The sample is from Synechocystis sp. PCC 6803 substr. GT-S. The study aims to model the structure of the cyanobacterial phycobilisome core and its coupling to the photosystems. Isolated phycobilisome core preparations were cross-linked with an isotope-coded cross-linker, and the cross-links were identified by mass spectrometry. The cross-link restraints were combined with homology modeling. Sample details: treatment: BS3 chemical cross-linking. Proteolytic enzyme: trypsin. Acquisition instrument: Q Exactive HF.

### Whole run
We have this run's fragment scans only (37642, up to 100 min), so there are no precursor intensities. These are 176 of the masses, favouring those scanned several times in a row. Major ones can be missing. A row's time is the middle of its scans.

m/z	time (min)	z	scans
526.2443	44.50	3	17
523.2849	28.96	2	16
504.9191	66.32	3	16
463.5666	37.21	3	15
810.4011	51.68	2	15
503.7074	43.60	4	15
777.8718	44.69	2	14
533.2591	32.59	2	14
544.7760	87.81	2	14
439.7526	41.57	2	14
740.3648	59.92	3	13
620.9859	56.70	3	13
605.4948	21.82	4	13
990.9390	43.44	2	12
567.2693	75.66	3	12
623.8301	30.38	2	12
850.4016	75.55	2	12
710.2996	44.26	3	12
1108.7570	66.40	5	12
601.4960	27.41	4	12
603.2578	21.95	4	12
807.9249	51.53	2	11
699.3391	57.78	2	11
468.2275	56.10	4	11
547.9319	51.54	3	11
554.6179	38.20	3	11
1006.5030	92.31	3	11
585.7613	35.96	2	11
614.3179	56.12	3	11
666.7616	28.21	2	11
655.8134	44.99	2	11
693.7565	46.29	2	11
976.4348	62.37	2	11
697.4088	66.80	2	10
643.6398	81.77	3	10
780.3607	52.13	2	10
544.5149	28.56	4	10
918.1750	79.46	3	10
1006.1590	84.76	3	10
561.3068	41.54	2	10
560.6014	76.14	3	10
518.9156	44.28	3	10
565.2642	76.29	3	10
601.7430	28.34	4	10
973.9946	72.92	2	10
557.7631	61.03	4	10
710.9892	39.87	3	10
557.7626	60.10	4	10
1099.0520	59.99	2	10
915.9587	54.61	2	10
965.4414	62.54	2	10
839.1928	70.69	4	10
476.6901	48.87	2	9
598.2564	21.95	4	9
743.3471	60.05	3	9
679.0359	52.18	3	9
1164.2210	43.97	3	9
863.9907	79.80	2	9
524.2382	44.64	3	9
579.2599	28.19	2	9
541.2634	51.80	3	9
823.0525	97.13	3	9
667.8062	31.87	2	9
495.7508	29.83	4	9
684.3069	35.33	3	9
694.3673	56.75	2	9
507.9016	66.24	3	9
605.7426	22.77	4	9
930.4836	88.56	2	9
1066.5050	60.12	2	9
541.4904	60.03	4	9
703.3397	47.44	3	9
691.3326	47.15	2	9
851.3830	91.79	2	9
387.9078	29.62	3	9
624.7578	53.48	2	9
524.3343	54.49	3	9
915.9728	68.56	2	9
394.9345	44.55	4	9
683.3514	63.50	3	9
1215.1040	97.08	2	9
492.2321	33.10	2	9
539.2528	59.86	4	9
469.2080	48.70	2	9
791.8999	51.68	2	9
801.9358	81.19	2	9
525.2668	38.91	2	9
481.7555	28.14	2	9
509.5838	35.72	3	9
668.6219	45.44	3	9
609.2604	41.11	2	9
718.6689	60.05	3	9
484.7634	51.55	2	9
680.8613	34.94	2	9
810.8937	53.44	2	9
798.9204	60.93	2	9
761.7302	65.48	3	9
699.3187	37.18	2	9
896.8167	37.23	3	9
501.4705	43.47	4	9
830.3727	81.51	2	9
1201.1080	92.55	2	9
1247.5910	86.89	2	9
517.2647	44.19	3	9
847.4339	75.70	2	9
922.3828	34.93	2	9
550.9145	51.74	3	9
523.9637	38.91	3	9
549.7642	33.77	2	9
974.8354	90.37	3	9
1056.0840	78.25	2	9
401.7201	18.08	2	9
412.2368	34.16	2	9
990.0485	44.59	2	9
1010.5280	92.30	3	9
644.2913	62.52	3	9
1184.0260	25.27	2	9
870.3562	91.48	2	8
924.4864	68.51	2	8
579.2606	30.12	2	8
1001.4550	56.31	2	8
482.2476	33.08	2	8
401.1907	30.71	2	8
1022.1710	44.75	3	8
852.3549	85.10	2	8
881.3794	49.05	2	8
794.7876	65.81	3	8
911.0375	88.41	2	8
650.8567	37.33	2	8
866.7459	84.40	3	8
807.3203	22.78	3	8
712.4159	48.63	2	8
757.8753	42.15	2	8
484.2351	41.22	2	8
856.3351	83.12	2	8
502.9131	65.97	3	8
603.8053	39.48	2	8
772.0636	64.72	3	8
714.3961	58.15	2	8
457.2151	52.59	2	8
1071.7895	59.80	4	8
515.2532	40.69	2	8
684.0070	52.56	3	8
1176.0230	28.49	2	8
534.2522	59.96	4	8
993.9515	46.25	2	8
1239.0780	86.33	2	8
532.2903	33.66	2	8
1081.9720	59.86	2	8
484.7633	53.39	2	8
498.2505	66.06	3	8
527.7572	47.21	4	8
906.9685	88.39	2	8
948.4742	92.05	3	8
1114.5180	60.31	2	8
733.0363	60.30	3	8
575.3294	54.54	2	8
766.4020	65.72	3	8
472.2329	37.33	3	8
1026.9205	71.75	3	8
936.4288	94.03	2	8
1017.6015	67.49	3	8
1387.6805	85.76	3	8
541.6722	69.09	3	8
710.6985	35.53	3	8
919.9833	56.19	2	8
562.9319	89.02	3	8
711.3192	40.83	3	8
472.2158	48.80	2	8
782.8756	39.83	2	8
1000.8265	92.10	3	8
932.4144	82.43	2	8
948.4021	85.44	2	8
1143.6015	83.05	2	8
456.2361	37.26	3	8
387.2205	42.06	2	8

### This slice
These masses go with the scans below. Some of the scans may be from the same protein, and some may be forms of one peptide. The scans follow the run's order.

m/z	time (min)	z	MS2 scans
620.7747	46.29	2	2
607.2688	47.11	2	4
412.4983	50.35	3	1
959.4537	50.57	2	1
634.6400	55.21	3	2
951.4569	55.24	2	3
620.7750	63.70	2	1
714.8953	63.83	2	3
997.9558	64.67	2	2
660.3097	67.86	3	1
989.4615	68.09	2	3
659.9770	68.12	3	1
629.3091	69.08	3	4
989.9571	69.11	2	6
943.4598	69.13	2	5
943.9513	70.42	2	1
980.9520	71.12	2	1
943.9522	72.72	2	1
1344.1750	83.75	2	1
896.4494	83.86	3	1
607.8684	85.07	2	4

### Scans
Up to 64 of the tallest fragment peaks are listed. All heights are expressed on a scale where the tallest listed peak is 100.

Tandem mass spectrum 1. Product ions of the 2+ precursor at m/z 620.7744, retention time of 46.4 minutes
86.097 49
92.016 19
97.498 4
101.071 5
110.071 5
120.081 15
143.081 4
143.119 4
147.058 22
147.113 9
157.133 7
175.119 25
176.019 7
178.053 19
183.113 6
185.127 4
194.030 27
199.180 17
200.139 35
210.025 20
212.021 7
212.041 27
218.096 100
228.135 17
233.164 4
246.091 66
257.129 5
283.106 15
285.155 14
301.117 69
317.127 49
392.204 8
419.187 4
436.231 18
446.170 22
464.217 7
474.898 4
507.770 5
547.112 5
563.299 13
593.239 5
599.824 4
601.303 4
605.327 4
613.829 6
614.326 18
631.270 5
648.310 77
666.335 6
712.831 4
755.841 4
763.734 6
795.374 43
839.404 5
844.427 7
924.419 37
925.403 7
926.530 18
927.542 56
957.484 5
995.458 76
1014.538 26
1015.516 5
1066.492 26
Explained peaks:
m/z 175.119: y1 +R
m/z 436.231: y3 +NF
m/z 648.310: y5 +PD
m/z 795.374: y6 +F
m/z 924.419: y7 +E
m/z 995.458: y8 +A
m/z 1066.492: y9 +A
m/z 246.091: b2 +[Carbamyl]-MA
m/z 317.127: b3 +A
m/z 446.170: b4 +E
m/z 593.239: b5 +F
m/z 147.058: a1
m/z 218.096: a2
m/z 143.081: int AA
m/z 120.081: immonium F
Possible identities:
1. [Carbamyl]-MAAEFPDNFR (0.85)
2. something else (0.15)
Source protein: Ferredoxin--NADP reductase (petH, Q55318)

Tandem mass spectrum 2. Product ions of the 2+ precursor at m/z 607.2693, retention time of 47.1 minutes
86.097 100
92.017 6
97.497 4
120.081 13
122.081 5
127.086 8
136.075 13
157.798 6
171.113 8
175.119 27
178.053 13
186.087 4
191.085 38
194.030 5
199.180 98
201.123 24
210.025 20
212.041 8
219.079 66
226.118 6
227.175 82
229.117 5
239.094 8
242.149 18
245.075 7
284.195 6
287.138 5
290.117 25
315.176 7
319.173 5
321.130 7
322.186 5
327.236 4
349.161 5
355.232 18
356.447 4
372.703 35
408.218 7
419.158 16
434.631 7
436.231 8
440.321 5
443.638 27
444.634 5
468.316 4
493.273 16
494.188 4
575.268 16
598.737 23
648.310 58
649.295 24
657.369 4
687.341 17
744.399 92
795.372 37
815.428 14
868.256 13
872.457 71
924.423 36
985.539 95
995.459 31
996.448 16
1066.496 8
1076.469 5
Compared with scan 1, this peptide measures about 27.01 Da lighter. Recurring here: scan 1's y1, y3, y5, y6, y7, y8 and y9. Shifted by that mass: scan 1's b2 to 219.079, b3 to 290.117, b4 to 419.158.
Explained peaks:
m/z 175.119: y1 +R
m/z 322.186: y2 +F
m/z 436.231: y3 +N
m/z 648.310: y5 +PD
m/z 795.372: y6 +F
m/z 924.423: y7 +E
m/z 995.459: y8 +A
m/z 1066.496: y9 +A
m/z 219.079: b2 +M[Oxidation]A
m/z 290.117: b3 +A
m/z 419.158: b4 +E
m/z 226.118: b3-64
m/z 191.085: a2
m/z 575.268: p-64^2
m/z 120.081: immonium F
Possible identities:
1. M[Oxidation]AAEFPDNFR (0.99)
Source protein: Ferredoxin--NADP reductase (petH, Q55318)
Apparently also in the isolation window: IILGAPNTLSGR [z=2] - b2 227.175, y3 319.173, b5 468.316, y7 744.399, y9 872.457, y10 985.539

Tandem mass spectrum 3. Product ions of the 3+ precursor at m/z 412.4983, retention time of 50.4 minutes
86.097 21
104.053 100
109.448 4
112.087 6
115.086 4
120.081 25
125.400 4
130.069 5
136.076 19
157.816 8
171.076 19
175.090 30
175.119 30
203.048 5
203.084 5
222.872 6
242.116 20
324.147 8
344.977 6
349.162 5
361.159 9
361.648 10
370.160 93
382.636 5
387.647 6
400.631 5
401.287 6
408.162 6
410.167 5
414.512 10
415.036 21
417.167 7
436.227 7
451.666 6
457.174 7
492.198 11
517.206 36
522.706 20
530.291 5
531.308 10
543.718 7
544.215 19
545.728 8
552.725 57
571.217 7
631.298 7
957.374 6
Explained peaks:
m/z 175.119: y1 +R
m/z 436.227: y3 +NF
m/z 417.167: y6^2 +FPD[Cation:Ca]
m/z 517.206: y8^2 +AE
m/z 552.725: y9^2 +A
m/z 203.084: b2 +MA
m/z 408.162: y6-18^2
m/z 543.718: y9-18^2
m/z 544.215: y9-17^2
m/z 175.090: a2
m/z 104.053: immonium M
m/z 112.087: immonium R-17
m/z 120.081: immonium F
Possible identities:
1. MAAEFPDNFR and a calcium ion in place of two protons (+37.947 Da), position not fixed by the fragments (0.90)
Source protein: Ferredoxin--NADP reductase (petH, Q55318)

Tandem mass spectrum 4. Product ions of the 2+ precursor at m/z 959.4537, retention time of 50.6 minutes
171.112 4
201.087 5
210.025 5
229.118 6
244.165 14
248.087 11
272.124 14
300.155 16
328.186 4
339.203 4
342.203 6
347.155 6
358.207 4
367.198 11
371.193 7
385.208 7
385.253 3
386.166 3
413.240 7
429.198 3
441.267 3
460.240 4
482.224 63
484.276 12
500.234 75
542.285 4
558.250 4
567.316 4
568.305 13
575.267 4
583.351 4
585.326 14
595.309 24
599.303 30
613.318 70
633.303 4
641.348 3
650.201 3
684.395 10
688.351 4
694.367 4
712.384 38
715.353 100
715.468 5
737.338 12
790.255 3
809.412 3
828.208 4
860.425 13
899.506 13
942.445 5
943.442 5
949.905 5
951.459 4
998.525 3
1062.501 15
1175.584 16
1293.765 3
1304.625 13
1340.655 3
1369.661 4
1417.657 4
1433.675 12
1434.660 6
Explained peaks:
m/z 244.165: y2 +PK
m/z 358.207: y3 +N
m/z 633.303: y5 +M[Oxidation]Q
m/z 860.425: y7 +NL
m/z 1062.501: y8 +W[Oxidation]
m/z 1175.584: y9 +L
m/z 1304.625: y10 +E
m/z 1433.675: y11 +E
m/z 171.112: b2 +VA
m/z 300.155: b3 +E
Possible identities:
1. VAENAEELW[Oxidation]NLM[Oxidation]QNPK (0.40)
2. something else (0.60)
Source protein: Ferredoxin--NADP reductase (petH, Q55318), if the peptide is right

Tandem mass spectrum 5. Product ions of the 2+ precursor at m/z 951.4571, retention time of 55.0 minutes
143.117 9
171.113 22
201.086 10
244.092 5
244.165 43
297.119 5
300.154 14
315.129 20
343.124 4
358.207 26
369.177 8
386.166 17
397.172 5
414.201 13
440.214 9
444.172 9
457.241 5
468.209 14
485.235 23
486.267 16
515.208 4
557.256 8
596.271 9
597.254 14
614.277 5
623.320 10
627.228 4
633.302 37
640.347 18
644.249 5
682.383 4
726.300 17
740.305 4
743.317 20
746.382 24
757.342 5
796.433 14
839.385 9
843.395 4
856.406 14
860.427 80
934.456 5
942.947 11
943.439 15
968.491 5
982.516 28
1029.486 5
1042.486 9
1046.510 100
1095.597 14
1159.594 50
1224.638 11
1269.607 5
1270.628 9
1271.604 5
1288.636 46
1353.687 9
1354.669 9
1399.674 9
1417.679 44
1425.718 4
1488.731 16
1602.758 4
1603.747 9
Explained peaks:
m/z 244.165: y2 +PK
m/z 358.207: y3 +N
m/z 486.267: y4 +Q
m/z 633.302: y5 +M[Oxidation]
m/z 746.382: y6 +L
m/z 860.427: y7 +N
m/z 1046.510: y8 +W
m/z 1159.594: y9 +L
m/z 1288.636: y10 +E
m/z 1417.679: y11 +E
m/z 1602.758: y13 +NA
m/z 171.113: b2 +VA
m/z 300.154: b3 +E
m/z 414.201: b4 +N
m/z 485.235: b5 +A
m/z 614.277: b6 +E
m/z 743.317: b7 +E
m/z 856.406: b8 +L
m/z 1042.486: b9 +W
m/z 1269.607: b11 +NL
m/z 682.383: y6-64
m/z 796.433: y7-64
m/z 843.395: y7-17
m/z 982.516: y8-64
m/z 1029.486: y8-17
m/z 1095.597: y9-64
m/z 1224.638: y10-64
m/z 1270.628: y10-18
m/z 1271.604: y10-17
m/z 1353.687: y11-64
m/z 1399.674: y11-18
m/z 397.172: b4-17
m/z 468.209: b5-17
m/z 596.271: b6-18
m/z 597.254: b6-17
m/z 726.300: b7-17
m/z 839.385: b8-17
m/z 143.117: a2
m/z 457.241: a5
m/z 942.947: p-17^2
m/z 201.086: int AE
m/z 244.092: int EN
m/z 297.119: int AEN-18
m/z 315.129: int AEN
m/z 386.166: int AENA
m/z 444.172: int ENAE
Possible identities:
1. VAENAEELWNLM[Oxidation]QNPK (0.99)
Source protein: Ferredoxin--NADP reductase (petH, Q55318)

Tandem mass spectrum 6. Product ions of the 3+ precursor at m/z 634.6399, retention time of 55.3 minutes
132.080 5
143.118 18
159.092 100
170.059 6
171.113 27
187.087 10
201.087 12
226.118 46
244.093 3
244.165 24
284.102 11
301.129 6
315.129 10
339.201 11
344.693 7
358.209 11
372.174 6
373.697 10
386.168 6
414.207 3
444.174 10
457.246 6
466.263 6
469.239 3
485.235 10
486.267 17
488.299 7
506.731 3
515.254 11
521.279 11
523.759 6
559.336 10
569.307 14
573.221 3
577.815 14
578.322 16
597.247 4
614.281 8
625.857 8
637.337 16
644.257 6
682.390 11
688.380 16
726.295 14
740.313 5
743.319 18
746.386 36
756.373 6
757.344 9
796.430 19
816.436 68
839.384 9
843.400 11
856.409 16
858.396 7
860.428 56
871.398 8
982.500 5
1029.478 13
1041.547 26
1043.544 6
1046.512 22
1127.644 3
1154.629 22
The same neutral mass as scan 5, in a different charge state and at about the same time. Recurring here: that scan's b7, b8, y2, y3, y4, y6, y7 and y8.
Explained peaks:
m/z 244.165: y2 +PK
m/z 358.209: y3 +N
m/z 486.267: y4 +Q
m/z 746.386: y6 +LM[Oxidation]
m/z 373.697: y6^2
m/z 860.428: y7 +N
m/z 1046.512: y8 +W
m/z 523.759: y8^2
m/z 171.113: b2 +VA
m/z 485.235: b5 +ENA
m/z 614.281: b6 +E
m/z 743.319: b7 +E
m/z 856.409: b8 +L
m/z 469.239: y4-17
m/z 569.307: y5-64
m/z 682.390: y6-64
m/z 796.430: y7-64
m/z 843.400: y7-17
m/z 1029.478: y8-17
m/z 597.247: b6-17
m/z 726.295: b7-17
m/z 839.384: b8-17
m/z 143.118: a2
m/z 201.087: int AE
m/z 244.093: int EN
m/z 301.129: int WN
m/z 315.129: int AEN
m/z 372.174: int EEL
m/z 386.168: int AENA
m/z 444.174: int ENAE
m/z 159.092: immonium W
Possible identities:
1. VAENAEELWNLM[Oxidation]QNPK (0.99)
Source protein: Ferredoxin--NADP reductase (petH, Q55318)

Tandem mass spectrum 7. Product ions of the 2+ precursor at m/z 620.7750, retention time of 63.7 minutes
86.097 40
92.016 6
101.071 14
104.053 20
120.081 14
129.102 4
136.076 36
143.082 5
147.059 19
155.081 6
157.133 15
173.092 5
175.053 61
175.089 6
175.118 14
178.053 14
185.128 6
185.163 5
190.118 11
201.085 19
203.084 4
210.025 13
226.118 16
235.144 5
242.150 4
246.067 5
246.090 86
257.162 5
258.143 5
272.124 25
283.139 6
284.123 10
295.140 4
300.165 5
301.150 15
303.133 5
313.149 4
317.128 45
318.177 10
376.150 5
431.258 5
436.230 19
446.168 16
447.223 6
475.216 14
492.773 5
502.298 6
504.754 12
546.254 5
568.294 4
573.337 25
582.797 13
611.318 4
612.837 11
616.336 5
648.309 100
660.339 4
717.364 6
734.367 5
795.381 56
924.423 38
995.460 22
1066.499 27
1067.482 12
Same precursor as scan 1, but 17 min later. The peaks in common include scan 1's b4, y1, y3, y5, y6, y7, y8 and y9.
Explained peaks:
m/z 175.118: y1 +R
m/z 436.230: y3 +NF
m/z 648.309: y5 +PD
m/z 795.381: y6 +F
m/z 924.423: y7 +E
m/z 995.460: y8 +A
m/z 1066.499: y9 +A
m/z 175.053: b1 +[Carbamyl]-M
m/z 246.090: b2 +A
m/z 317.128: b3 +A
m/z 446.168: b4 +E
m/z 147.059: a1
m/z 143.082: int AA
m/z 173.092: int AE-28
m/z 201.085: int AE
m/z 272.124: int AAE
m/z 104.053: immonium M
m/z 120.081: immonium F
Possible identities:
1. [Carbamyl]-MAAEFPDNFR (0.90)
Source protein: Ferredoxin--NADP reductase (petH, Q55318)

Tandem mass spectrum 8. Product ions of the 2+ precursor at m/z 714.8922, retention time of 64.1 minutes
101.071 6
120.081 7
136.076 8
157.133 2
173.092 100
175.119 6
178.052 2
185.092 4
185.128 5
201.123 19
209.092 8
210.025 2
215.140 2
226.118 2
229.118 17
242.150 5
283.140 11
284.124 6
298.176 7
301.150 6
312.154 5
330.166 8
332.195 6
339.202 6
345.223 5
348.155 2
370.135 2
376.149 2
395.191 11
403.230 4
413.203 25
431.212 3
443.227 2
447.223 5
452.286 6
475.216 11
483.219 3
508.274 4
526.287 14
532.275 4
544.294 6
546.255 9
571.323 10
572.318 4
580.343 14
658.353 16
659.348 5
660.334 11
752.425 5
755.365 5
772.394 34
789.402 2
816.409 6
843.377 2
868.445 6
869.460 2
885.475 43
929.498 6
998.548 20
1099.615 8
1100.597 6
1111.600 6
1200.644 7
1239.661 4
Explained peaks:
m/z 175.119: y1 +R
m/z 345.223: y3 +GL
m/z 571.323: y5 +PE
m/z 658.353: y6 +S
m/z 772.394: y7 +N
m/z 885.475: y8 +L
m/z 998.548: y9 +L
m/z 1099.615: y10 +T
m/z 1200.644: y11 +T
m/z 229.118: b2 +DI
m/z 330.166: b3 +T
m/z 431.212: b4 +T
m/z 544.294: b5 +L
m/z 755.365: y7-17
m/z 868.445: y8-17
m/z 312.154: b3-18
m/z 413.203: b4-18
m/z 526.287: b5-18
m/z 201.123: a2
m/z 185.092: int SP
m/z 215.140: int IT
m/z 284.124: int PEG
Possible identities:
1. DITTLLNSPEGLR (0.90)
Source protein: Adenine phosphoribosyltransferase (apt, P73935)

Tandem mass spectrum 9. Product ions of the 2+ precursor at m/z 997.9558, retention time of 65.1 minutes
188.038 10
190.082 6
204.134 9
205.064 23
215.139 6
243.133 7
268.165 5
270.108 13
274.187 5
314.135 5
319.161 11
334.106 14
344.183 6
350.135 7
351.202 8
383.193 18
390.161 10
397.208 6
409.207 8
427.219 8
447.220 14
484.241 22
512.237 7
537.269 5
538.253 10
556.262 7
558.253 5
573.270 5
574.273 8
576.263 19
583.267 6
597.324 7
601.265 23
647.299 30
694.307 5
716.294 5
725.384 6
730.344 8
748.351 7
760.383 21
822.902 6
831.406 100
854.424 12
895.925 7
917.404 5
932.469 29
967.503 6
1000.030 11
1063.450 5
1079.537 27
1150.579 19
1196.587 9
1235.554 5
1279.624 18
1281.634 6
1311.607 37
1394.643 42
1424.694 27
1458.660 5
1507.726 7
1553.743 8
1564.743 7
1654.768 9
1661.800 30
Explained peaks:
m/z 204.134: y2 +GK
m/z 319.161: y3 +N[Deamidated]
m/z 447.220: y4 +Q
m/z 576.263: y5 +E
m/z 647.299: y6 +A
m/z 760.383: y7 +L
m/z 932.469: y9 +TA
m/z 1079.537: y10 +F
m/z 1150.579: y11 +A
m/z 1279.624: y12 +E
m/z 1394.643: y13 +D
m/z 1507.726: y14 +I
m/z 1564.743: y15 +G
m/z 1661.800: y16 +P
m/z 895.925: y17^2 +E
m/z 205.064: b2 +GM[Oxidation]
m/z 334.106: b3 +E
m/z 601.265: b6 +PGI
m/z 716.294: b7 +D
m/z 558.253: y5-18
m/z 270.108: b3-64
m/z 537.269: b6-64
m/z 573.270: a6
m/z 268.165: int PGI
m/z 383.193: int PGID
m/z 397.208: int EPGI
m/z 512.237: int PGIDE
Possible identities:
1. GM[Oxidation]EPGIDEAFTALAEQN[Deamidated]GK (0.98)
Source protein: Ferredoxin--NADP reductase (petH, Q55318)

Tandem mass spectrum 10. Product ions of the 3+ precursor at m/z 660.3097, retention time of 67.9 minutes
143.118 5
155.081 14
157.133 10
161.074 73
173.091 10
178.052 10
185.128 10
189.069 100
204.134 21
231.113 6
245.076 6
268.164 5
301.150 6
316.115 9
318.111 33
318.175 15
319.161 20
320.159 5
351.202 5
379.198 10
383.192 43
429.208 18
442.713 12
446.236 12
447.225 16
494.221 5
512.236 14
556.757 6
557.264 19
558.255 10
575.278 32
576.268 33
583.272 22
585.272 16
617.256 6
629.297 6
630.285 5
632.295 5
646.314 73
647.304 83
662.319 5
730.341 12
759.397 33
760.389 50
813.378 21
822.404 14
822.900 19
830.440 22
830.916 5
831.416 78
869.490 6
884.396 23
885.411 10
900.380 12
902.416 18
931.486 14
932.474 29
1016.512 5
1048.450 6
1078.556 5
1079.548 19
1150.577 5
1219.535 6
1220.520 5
Explained peaks:
m/z 204.134: y2 +GK
m/z 318.175: y3 +N
m/z 446.236: y4 +Q
m/z 575.278: y5 +E
m/z 646.314: y6 +A
m/z 759.397: y7 +L
m/z 830.440: y8 +A
m/z 931.486: y9 +T
m/z 1078.556: y10 +F
m/z 830.916: y16^2
m/z 189.069: b2 +GM
m/z 318.111: b3 +E
m/z 585.272: b6 +PGI
m/z 900.380: b9 +DEA
m/z 1219.535: b12 +FTA
m/z 301.150: y3-17
m/z 429.208: y4-17
m/z 557.264: y5-18
m/z 558.255: y5-17
m/z 629.297: y6-17
m/z 822.404: y16-17^2
m/z 161.074: a2
m/z 155.081: int PG
m/z 157.133: int AL-28
m/z 173.091: int TA
m/z 185.128: int AL
m/z 245.076: int DE
m/z 268.164: int PGI
m/z 316.115: int DEA
m/z 320.159: int AFT
m/z 383.192: int PGID
m/z 512.236: int PGIDE
m/z 583.272: int PGIDEA
m/z 822.900: y16-17^2 M+1
m/z 831.416: y16^2 M+1
Possible identities:
1. GMEPGIDEAFTALAEQNGK picked at isotope +1 (0.30)
2. GMEPGIDEAFTALAEQN[Deamidated]GK (0.25)
3. something else (0.45)
A deamidated peptide is hard to tell from a heavier isotope of the unmodified one.
Source protein: Ferredoxin--NADP reductase (petH, Q55318), if the peptide is right

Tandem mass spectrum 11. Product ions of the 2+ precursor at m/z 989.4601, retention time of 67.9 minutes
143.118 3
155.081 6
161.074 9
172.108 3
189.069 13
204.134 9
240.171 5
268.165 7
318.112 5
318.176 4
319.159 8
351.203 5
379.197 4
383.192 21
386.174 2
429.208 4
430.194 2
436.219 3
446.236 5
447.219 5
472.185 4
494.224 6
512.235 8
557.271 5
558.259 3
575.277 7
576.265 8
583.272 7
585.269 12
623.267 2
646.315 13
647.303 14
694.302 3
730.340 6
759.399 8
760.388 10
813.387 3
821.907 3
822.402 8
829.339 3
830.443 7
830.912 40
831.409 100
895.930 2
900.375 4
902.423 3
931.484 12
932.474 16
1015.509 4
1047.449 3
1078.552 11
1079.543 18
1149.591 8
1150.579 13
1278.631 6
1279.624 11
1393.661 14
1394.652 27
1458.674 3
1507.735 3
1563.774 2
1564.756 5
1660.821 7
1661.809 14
Explained peaks:
m/z 204.134: y2 +GK
m/z 318.176: y3 +N
m/z 446.236: y4 +Q
m/z 575.277: y5 +E
m/z 646.315: y6 +A
m/z 759.399: y7 +L
m/z 830.443: y8 +A
m/z 931.484: y9 +T
m/z 1078.552: y10 +F
m/z 1149.591: y11 +A
m/z 1278.631: y12 +E
m/z 1393.661: y13 +D
m/z 1563.774: y15 +GI
m/z 1660.821: y16 +P
m/z 830.912: y16^2
m/z 189.069: b2 +GM
m/z 318.112: b3 +E
m/z 472.185: b5 +PG
m/z 585.269: b6 +I
m/z 829.339: b8 +DE
m/z 900.375: b9 +A
m/z 1047.449: b10 +F
m/z 429.208: y4-17
m/z 557.271: y5-18
m/z 821.907: y16-18^2
m/z 822.402: y16-17^2
m/z 161.074: a2
m/z 268.165: int PGI
m/z 383.192: int PGID
m/z 512.235: int PGIDE
m/z 583.272: int PGIDEA
Possible identities:
1. GMEPGIDEAFTALAEQNGK (0.99)
Source protein: Ferredoxin--NADP reductase (petH, Q55318)

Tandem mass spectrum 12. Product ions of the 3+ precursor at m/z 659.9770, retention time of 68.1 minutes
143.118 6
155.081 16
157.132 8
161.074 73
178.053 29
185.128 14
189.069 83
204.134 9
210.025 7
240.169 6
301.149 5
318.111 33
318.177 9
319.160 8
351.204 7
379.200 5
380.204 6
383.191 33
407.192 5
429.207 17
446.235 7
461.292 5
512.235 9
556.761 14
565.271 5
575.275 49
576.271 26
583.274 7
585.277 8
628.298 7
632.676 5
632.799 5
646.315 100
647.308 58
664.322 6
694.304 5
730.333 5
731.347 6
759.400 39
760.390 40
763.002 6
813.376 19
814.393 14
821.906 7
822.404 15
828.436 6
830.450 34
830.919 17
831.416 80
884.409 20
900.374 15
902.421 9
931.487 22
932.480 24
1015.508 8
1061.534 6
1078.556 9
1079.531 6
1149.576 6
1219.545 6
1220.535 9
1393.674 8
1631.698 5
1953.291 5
The same neutral mass as scan 11, at another charge and at about the same time. The peaks in common include scan 11's y6, y7, y8, y9, y10, y11, y13 and y16^2.
Explained peaks:
m/z 204.134: y2 +GK
m/z 318.177: y3 +N
m/z 446.235: y4 +Q
m/z 575.275: y5 +E
m/z 646.315: y6 +A
m/z 759.400: y7 +L
m/z 380.204: y7^2
m/z 830.450: y8 +A
m/z 931.487: y9 +T
m/z 1078.556: y10 +F
m/z 1149.576: y11 +A
m/z 1393.674: y13 +DE
m/z 830.919: y16^2 +PGI
m/z 189.069: b2 +GM
m/z 318.111: b3 +E
m/z 585.277: b6 +PGI
m/z 900.374: b9 +DEA
m/z 1219.545: b12 +FTA
m/z 301.149: y3-17
m/z 429.207: y4-17
m/z 628.298: y6-18
m/z 1061.534: y10-17
m/z 821.906: y16-18^2
m/z 822.404: y16-17^2
m/z 161.074: a2
m/z 155.081: int PG
m/z 157.132: int AL-28
m/z 185.128: int AL
m/z 383.191: int PGID
m/z 512.235: int PGIDE
m/z 583.274: int PGIDEA
Possible identities:
1. GMEPGIDEAFTALAEQNGK (0.99)
Source protein: Ferredoxin--NADP reductase (petH, Q55318)

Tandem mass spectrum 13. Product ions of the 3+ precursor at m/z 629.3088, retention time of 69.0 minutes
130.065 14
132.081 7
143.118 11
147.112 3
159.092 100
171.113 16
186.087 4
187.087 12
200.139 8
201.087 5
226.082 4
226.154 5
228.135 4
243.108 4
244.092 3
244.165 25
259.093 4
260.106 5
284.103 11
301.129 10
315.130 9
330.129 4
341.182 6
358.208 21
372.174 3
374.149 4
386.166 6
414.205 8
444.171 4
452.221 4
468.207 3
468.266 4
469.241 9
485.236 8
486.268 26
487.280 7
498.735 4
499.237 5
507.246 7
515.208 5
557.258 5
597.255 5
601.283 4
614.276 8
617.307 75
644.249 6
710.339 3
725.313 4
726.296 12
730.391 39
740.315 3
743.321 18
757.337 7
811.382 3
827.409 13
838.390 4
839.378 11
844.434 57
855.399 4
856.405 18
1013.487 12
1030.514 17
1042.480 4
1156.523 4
Relative to scan 6, this peptide measures about 15.99 Da lighter. The peaks in common include that scan's b2, b5, b6, b7, b8, y2, y3 and y4. Moved by the same mass: that scan's y6 to 730.391, y7 to 844.434, y8 to 1030.514.
Explained peaks:
m/z 147.112: y1 +K
m/z 244.165: y2 +P
m/z 358.208: y3 +N
m/z 486.268: y4 +Q
m/z 617.307: y5 +M
m/z 730.391: y6 +L
m/z 844.434: y7 +N
m/z 1030.514: y8 +W
m/z 171.113: b2 +VA
m/z 485.236: b5 +ENA
m/z 614.276: b6 +E
m/z 743.321: b7 +E
m/z 856.405: b8 +L
m/z 1042.480: b9 +W
m/z 1156.523: b10 +N
m/z 226.154: y2-18
m/z 341.182: y3-17
m/z 469.241: y4-17
m/z 827.409: y7-17
m/z 1013.487: y8-17
m/z 507.246: y8-17^2
m/z 468.207: b5-17
m/z 597.255: b6-17
m/z 725.313: b7-18
m/z 726.296: b7-17
m/z 838.390: b8-18
m/z 839.378: b8-17
m/z 143.118: a2
m/z 186.087: int NA
m/z 200.139: int NL-28
m/z 201.087: int AE
m/z 226.082: int EN-18
m/z 228.135: int NL
m/z 243.108: int QN
m/z 244.092: int EN
m/z 259.093: int EE
m/z 260.106: int MQ
m/z 301.129: int WN
m/z 315.130: int AEN
m/z 330.129: int AEE
m/z 372.174: int EEL
m/z 374.149: int MQN
m/z 386.166: int AENA
m/z 444.171: int ENAE
m/z 159.092: immonium W
Possible identities:
1. VAENAEELWNLMQNPK (0.99)
Source protein: Ferredoxin--NADP reductase (petH, Q55318)

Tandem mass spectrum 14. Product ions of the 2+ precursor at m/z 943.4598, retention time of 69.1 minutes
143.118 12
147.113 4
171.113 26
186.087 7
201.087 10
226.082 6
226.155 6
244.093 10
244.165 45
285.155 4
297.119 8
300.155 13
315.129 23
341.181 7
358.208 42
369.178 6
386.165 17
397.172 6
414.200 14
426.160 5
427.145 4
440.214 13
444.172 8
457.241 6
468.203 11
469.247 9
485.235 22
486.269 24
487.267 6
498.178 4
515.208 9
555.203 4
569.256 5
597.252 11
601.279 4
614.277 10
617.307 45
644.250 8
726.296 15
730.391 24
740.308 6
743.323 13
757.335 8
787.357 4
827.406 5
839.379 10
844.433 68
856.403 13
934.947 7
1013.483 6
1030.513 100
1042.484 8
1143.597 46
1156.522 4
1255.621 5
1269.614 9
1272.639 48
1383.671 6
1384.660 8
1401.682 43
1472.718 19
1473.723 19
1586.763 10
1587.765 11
The same neutral mass as scan 13, in a different charge state and at about the same time. Recurring here: scan 13's y1, y2, y3, y4, y5, y6, y7 and y8.
Explained peaks:
m/z 147.113: y1 +K
m/z 244.165: y2 +P
m/z 358.208: y3 +N
m/z 486.269: y4 +Q
m/z 617.307: y5 +M
m/z 730.391: y6 +L
m/z 844.433: y7 +N
m/z 1030.513: y8 +W
m/z 1143.597: y9 +L
m/z 1272.639: y10 +E
m/z 1401.682: y11 +E
m/z 1472.718: y12 +A
m/z 1586.763: y13 +N
m/z 171.113: b2 +VA
m/z 300.155: b3 +E
m/z 414.200: b4 +N
m/z 485.235: b5 +A
m/z 614.277: b6 +E
m/z 743.323: b7 +E
m/z 856.403: b8 +L
m/z 1042.484: b9 +W
m/z 1156.522: b10 +N
m/z 1269.614: b11 +L
m/z 226.155: y2-18
m/z 341.181: y3-17
m/z 827.406: y7-17
m/z 1013.483: y8-17
m/z 1255.621: y10-17
m/z 1383.671: y11-18
m/z 1384.660: y11-17
m/z 397.172: b4-17
m/z 597.252: b6-17
m/z 726.296: b7-17
m/z 839.379: b8-17
m/z 143.118: a2
m/z 457.241: a5
m/z 934.947: p-17^2
m/z 186.087: int NA
m/z 201.087: int AE
m/z 226.082: int EN-18
m/z 244.093: int EN
m/z 297.119: int AEN-18
m/z 315.129: int AEN
m/z 386.165: int AENA
m/z 444.172: int ENAE
m/z 1473.723: y12 M+1
m/z 1587.765: y13 M+1
Possible identities:
1. VAENAEELWNLMQNPK (0.99)
Source protein: Ferredoxin--NADP reductase (petH, Q55318)

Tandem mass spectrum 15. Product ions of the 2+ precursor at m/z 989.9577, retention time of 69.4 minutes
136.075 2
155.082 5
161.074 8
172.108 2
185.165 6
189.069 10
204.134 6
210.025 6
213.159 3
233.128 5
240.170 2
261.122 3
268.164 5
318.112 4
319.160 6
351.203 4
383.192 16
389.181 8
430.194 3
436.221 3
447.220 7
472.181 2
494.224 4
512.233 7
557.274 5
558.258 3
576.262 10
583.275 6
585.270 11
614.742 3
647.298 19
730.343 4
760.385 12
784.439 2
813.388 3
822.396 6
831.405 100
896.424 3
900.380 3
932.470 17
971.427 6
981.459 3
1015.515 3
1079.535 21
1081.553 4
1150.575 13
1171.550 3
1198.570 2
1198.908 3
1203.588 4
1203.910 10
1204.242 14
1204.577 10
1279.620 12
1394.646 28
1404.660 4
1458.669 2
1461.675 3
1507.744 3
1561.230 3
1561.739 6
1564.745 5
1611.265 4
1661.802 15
Compared with scan 12, the neutral mass is about 0.99 Da heavier. Shared peaks include that scan's b2, b3, b6, b9 and y2. Shifted by that mass: that scan's y3 to 319.160, y4 to 447.220, y5 to 576.262, y6 to 647.298, y7 to 760.385.
Explained peaks:
m/z 204.134: y2 +GK
m/z 319.160: y3 +N[Deamidated]
m/z 447.220: y4 +Q
m/z 576.262: y5 +E
m/z 647.298: y6 +A
m/z 760.385: y7 +L
m/z 932.470: y9 +TA
m/z 1079.535: y10 +F
m/z 1150.575: y11 +A
m/z 1279.620: y12 +E
m/z 1394.646: y13 +D
m/z 1564.745: y15 +GI
m/z 1661.802: y16 +P
m/z 189.069: b2 +GM
m/z 318.112: b3 +E
m/z 585.270: b6 +PGI
m/z 900.380: b9 +DEA
m/z 430.194: y4-17
m/z 558.258: y5-18
m/z 822.396: y16-18^2
m/z 161.074: a2
m/z 557.274: a6
m/z 155.082: int PG
m/z 268.164: int PGI
m/z 383.192: int PGID
m/z 512.233: int PGIDE
m/z 583.275: int PGIDEA
Possible identities:
1. GMEPGIDEAFTALAEQN[Deamidated]GK (0.99)
Source protein: Ferredoxin--NADP reductase (petH, Q55318)

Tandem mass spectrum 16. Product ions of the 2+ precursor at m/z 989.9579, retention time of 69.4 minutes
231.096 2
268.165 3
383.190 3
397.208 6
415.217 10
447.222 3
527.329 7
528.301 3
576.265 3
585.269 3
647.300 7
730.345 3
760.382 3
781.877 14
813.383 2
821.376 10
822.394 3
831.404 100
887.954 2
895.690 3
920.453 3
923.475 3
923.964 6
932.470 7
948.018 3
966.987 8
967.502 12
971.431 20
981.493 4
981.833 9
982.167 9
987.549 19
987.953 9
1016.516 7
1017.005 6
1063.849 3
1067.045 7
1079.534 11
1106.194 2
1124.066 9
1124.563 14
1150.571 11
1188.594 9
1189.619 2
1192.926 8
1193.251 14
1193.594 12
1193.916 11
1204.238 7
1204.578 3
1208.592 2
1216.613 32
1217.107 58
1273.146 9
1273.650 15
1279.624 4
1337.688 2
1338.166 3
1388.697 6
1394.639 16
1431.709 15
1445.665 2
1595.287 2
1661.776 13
Same precursor as scan 15 and at about the same time. Shared peaks include scan 15's y6, y7, y9, y10, y11, y12, y13 and y16.
Explained peaks:
m/z 447.222: y4
m/z 576.265: y5 +E
m/z 647.300: y6 +A
m/z 760.382: y7 +L
m/z 932.470: y9 +TA
m/z 1079.534: y10 +F
m/z 1150.571: y11 +A
m/z 1279.624: y12 +E
m/z 1394.639: y13 +D
m/z 1661.776: y16 +PGI
m/z 831.404: y16^2
m/z 585.269: b6
m/z 822.394: y16-18^2
m/z 268.165: int PGI
m/z 383.190: int PGID
m/z 397.208: int EPGI
Possible identities:
1. GMEPGIDEAFTALAEQN[Deamidated]GK (0.80)
2. GMEPGIDEAFTALAEQ[Deamidated]NGK (0.15)
The fragments leave the site open.
Source protein: Ferredoxin--NADP reductase (petH, Q55318)

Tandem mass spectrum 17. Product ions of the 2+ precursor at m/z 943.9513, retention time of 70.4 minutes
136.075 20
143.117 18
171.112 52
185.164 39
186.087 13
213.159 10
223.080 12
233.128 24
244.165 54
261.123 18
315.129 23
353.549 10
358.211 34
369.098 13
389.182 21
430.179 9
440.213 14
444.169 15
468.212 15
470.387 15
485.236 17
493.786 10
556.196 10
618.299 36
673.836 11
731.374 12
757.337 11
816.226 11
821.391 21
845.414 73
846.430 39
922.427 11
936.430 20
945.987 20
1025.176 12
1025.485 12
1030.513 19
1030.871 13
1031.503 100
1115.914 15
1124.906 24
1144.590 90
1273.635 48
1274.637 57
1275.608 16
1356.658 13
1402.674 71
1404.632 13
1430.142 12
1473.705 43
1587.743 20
Against scan 14, this peptide measures about 0.98 Da heavier. Shared peaks include scan 14's b2, b5, y2 and y3. Moved by the same mass: that scan's y5 to 618.299, y6 to 731.374, y7 to 845.414, y8 to 1031.503, y9 to 1144.590.
Explained peaks:
m/z 244.165: y2 +PK
m/z 358.211: y3 +N
m/z 618.299: y5 +MQ[Deamidated]
m/z 731.374: y6 +L
m/z 845.414: y7 +N
m/z 1031.503: y8 +W
m/z 1144.590: y9 +L
m/z 1273.635: y10 +E
m/z 1402.674: y11 +E
m/z 1473.705: y12 +A
m/z 1587.743: y13 +N
m/z 171.112: b2 +VA
m/z 485.236: b5 +ENA
m/z 468.212: b5-17
m/z 143.117: a2
m/z 186.087: int NA
m/z 315.129: int AEN
m/z 1274.637: y10 M+1
Possible identities:
1. VAENAEELWNLMQ[Deamidated]NPK (0.90)
2. VAENAEELWNLMQN[Deamidated]PK (0.10)
The fragments leave the site open.
Source protein: Ferredoxin--NADP reductase (petH, Q55318)

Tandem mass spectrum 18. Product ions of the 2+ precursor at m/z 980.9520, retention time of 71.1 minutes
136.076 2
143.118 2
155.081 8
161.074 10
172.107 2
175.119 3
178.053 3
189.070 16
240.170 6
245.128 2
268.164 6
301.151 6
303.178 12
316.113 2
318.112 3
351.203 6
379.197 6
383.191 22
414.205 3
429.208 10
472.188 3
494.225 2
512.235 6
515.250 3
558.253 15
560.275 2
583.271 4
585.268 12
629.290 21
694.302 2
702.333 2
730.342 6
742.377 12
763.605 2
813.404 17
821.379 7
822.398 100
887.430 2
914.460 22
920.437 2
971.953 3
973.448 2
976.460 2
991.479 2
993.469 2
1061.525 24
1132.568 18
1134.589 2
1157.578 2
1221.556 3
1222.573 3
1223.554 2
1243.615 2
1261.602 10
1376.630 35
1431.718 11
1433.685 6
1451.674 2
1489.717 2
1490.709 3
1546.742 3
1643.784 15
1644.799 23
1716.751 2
Relative to scan 11, this peptide measures about 17.02 Da lighter. Recurring here: that scan's b2, b3, b5 and b6. Moved by the same mass: that scan's y3 to 301.151, y4 to 429.208, y5 to 558.253, y6 to 629.290, y7 to 742.377.
Explained peaks:
m/z 301.151: y3 +N[Ammonia-loss]GK
m/z 429.208: y4 +Q
m/z 558.253: y5 +E
m/z 629.290: y6 +A
m/z 742.377: y7 +L
m/z 813.404: y8 +A
m/z 914.460: y9 +T
m/z 1061.525: y10 +F
m/z 1132.568: y11 +A
m/z 1261.602: y12 +E
m/z 1376.630: y13 +D
m/z 1489.717: y14 +I
m/z 1546.742: y15 +G
m/z 1643.784: y16 +P
m/z 822.398: y16^2
m/z 189.070: b2 +GM
m/z 318.112: b3 +E
m/z 472.188: b5 +PG
m/z 585.268: b6 +I
m/z 161.074: a2
m/z 971.953: p-18^2
m/z 155.081: int PG
m/z 268.164: int PGI
m/z 316.113: int DEA
m/z 383.191: int PGID
m/z 512.235: int PGIDE
m/z 583.271: int PGIDEA
m/z 1490.709: y14 M+1
m/z 1644.799: y16 M+1
Possible identities:
1. GMEPGIDEAFTALAEQN[Ammonia-loss]GK (0.70)
2. something else (0.30)
Source protein: Ferredoxin--NADP reductase (petH, Q55318), if the peptide is right

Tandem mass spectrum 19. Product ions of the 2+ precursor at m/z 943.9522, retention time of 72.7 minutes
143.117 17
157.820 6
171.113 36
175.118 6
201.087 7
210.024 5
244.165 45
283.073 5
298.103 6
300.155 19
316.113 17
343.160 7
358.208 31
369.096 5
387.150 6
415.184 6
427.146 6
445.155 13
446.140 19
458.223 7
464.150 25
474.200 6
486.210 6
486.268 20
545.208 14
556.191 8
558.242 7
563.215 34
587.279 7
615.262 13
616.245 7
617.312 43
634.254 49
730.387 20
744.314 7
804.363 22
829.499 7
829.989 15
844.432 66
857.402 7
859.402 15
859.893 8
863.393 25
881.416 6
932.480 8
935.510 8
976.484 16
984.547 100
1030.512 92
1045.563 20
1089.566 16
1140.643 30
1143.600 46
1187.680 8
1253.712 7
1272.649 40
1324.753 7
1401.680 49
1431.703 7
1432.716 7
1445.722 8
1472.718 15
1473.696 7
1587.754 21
Same precursor as scan 17, but 2 min later. A modification may sit on another residue here, which would move the fragments between the two sites. The peaks in common include that scan's b2, y2, y3 and y13.
Explained peaks:
m/z 244.165: y2 +PK
m/z 358.208: y3 +N
m/z 486.268: y4 +Q
m/z 617.312: y5 +M
m/z 730.387: y6 +L
m/z 844.432: y7 +N
m/z 1030.512: y8 +W
m/z 1143.600: y9 +L
m/z 1272.649: y10 +E
m/z 1401.680: y11 +E
m/z 1472.718: y12 +A
m/z 1587.754: y13 +N[Deamidated]
m/z 171.113: b2 +VA
m/z 300.155: b3 +E
m/z 415.184: b4 +N[Deamidated]
m/z 615.262: b6 +AE
m/z 744.314: b7 +E
m/z 143.117: a2
m/z 201.087: int AE
m/z 298.103: int AEN[Deamidated]-18
m/z 316.113: int AEN[Deamidated]
m/z 387.150: int AEN[Deamidated]A
m/z 445.155: int EN[Deamidated]AE
Possible identities:
1. VAEN[Deamidated]AEELWNLMQNPK (0.99)
Source protein: Ferredoxin--NADP reductase (petH, Q55318)

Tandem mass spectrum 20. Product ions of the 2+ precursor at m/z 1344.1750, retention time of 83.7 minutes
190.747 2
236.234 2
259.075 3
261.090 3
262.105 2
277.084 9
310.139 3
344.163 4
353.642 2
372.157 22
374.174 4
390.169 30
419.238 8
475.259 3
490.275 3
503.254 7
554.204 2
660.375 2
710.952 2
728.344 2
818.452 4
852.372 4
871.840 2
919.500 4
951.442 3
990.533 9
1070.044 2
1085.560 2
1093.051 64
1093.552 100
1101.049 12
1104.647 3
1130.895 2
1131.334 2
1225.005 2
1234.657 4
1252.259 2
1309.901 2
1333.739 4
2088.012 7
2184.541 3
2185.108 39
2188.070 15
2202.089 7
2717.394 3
Explained peaks:
m/z 419.238: y3 +PFR
m/z 490.275: y4 +A
m/z 660.375: y6 +GI
m/z 818.452: y8 +GT
m/z 919.500: y9 +T
m/z 990.533: y10 +A
m/z 1234.657: y12 +ML
m/z 1333.739: y13 +V
m/z 2088.012: y20
m/z 2185.108: y21 +P
m/z 1093.051: y21^2
m/z 277.084: b2 +EM[Oxidation]
m/z 390.169: b3 +L
m/z 503.254: b4 +L
m/z 259.075: b2-18
m/z 372.157: b3-18
m/z 475.259: a4
m/z 310.139: int PPD
m/z 554.204: int PPDED
m/z 1093.552: y21^2 M+1
Possible identities:
1. EM[Oxidation]LLPPDEDANIVMLATGTGIAPFR (0.99)
Source protein: Ferredoxin--NADP reductase (petH, Q55318)

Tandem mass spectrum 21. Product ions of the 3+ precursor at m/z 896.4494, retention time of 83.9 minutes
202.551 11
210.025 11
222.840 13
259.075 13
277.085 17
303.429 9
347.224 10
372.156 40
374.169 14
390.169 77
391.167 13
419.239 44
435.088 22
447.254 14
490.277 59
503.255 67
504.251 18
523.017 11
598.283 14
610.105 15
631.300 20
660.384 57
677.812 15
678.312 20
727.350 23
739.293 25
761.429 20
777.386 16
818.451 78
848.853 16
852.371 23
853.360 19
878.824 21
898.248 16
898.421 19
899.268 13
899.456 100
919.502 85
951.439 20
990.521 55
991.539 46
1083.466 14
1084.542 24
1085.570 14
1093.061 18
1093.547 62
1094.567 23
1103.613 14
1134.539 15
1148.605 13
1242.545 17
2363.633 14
Same neutral mass as scan 20, in a different charge state and at about the same time. Recurring here: that scan's b4, y3, y4, y6, y8, y9, y10 and y21^2.
Explained peaks:
m/z 419.239: y3 +PFR
m/z 490.277: y4 +A
m/z 660.384: y6 +GI
m/z 761.429: y7 +T
m/z 818.451: y8 +G
m/z 919.502: y9 +T
m/z 990.521: y10 +A
m/z 1103.613: y11 +L
m/z 1093.061: y21^2
m/z 277.085: b2 +EM[Oxidation]
m/z 390.169: b3 +L
m/z 503.255: b4 +L
m/z 1084.542: y21-17^2
m/z 259.075: b2-18
m/z 372.156: b3-18
Possible identities:
1. EM[Oxidation]LLPPDEDANIVMLATGTGIAPFR (0.90)
Source protein: Ferredoxin--NADP reductase (petH, Q55318)

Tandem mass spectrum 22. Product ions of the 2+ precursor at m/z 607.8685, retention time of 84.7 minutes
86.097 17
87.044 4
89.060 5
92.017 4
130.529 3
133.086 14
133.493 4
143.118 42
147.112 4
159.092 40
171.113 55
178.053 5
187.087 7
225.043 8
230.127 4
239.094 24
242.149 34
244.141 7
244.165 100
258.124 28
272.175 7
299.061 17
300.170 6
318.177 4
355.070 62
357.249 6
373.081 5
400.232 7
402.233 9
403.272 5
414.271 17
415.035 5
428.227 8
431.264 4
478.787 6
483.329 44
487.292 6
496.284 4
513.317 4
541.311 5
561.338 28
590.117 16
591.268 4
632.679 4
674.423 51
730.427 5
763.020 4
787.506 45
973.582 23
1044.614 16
Explained peaks:
m/z 147.112: y1 +K
m/z 244.165: y2 +P
m/z 357.249: y3 +I
m/z 414.271: y4 +G
m/z 561.338: y5 +F
m/z 674.423: y6 +I
m/z 787.506: y7 +L
m/z 973.582: y8 +W
m/z 487.292: y8^2
m/z 1044.614: y9 +A
m/z 171.113: b2 +GL
m/z 242.149: b3 +A
m/z 428.227: b4 +W
m/z 541.311: b5 +L
m/z 478.787: y8-17^2
m/z 143.118: a2
m/z 400.232: a4
m/z 513.317: a5
m/z 230.127: int AW-28
m/z 258.124: int AW
m/z 272.175: int WL-28
m/z 300.170: int WL
m/z 318.177: int IFG
m/z 431.264: int LIFG
m/z 86.097: immonium L/I
m/z 159.092: immonium W
Possible identities:
1. GLAWLIFGIPK (0.99)
Source protein: Ferredoxin--NADP reductase (petH, Q55318)

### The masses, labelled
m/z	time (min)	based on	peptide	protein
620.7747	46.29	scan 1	[Carbamyl]-MAAEFPDNFR	petH
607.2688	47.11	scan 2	M[Oxidation]AAEFPDNFR	petH
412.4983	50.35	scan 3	MAAEFPDNFR plus a calcium ion in place of two protons (+37.947 Da), site not determined	petH
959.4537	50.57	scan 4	VAENAEELW[Oxidation]NLM[Oxidation]QNPK (only a guess)	petH, if the peptide is right
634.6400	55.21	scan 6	VAENAEELWNLM[Oxidation]QNPK	petH
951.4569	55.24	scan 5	VAENAEELWNLM[Oxidation]QNPK	petH
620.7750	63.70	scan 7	[Carbamyl]-MAAEFPDNFR	petH
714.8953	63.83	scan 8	DITTLLNSPEGLR	apt
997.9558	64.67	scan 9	GM[Oxidation]EPGIDEAFTALAEQN[Deamidated]GK	petH
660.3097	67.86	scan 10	GMEPGIDEAFTALAEQNGK picked at isotope +1 (only a guess)	petH, if the peptide is right
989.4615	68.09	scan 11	GMEPGIDEAFTALAEQNGK	petH
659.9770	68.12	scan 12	GMEPGIDEAFTALAEQNGK	petH
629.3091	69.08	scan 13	VAENAEELWNLMQNPK	petH
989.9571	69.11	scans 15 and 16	GMEPGIDEAFTALAEQN[Deamidated]GK	petH
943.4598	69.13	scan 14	VAENAEELWNLMQNPK	petH
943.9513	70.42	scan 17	VAENAEELWNLMQ[Deamidated]NPK (site uncertain)	petH
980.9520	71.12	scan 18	GMEPGIDEAFTALAEQN[Ammonia-loss]GK (uncertain)	petH, if the peptide is right
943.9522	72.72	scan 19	VAEN[Deamidated]AEELWNLMQNPK	petH
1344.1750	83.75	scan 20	EM[Oxidation]LLPPDEDANIVMLATGTGIAPFR	petH
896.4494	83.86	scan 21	EM[Oxidation]LLPPDEDANIVMLATGTGIAPFR	petH
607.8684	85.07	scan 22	GLAWLIFGIPK	petH

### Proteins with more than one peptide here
- Scans 1, 2, 3, 5, 6, 7, 9, 11, 12, 13, 14, 15, 16, 17, 19, 20, 21 and 22: 5 peptides of Ferredoxin--NADP reductase (petH, Q55318). These scans cover residues 253-277, 295-305, 318-327, 350-365 and 375-393 of its 413 residues. Scans 4, 10 and 18 may belong here too.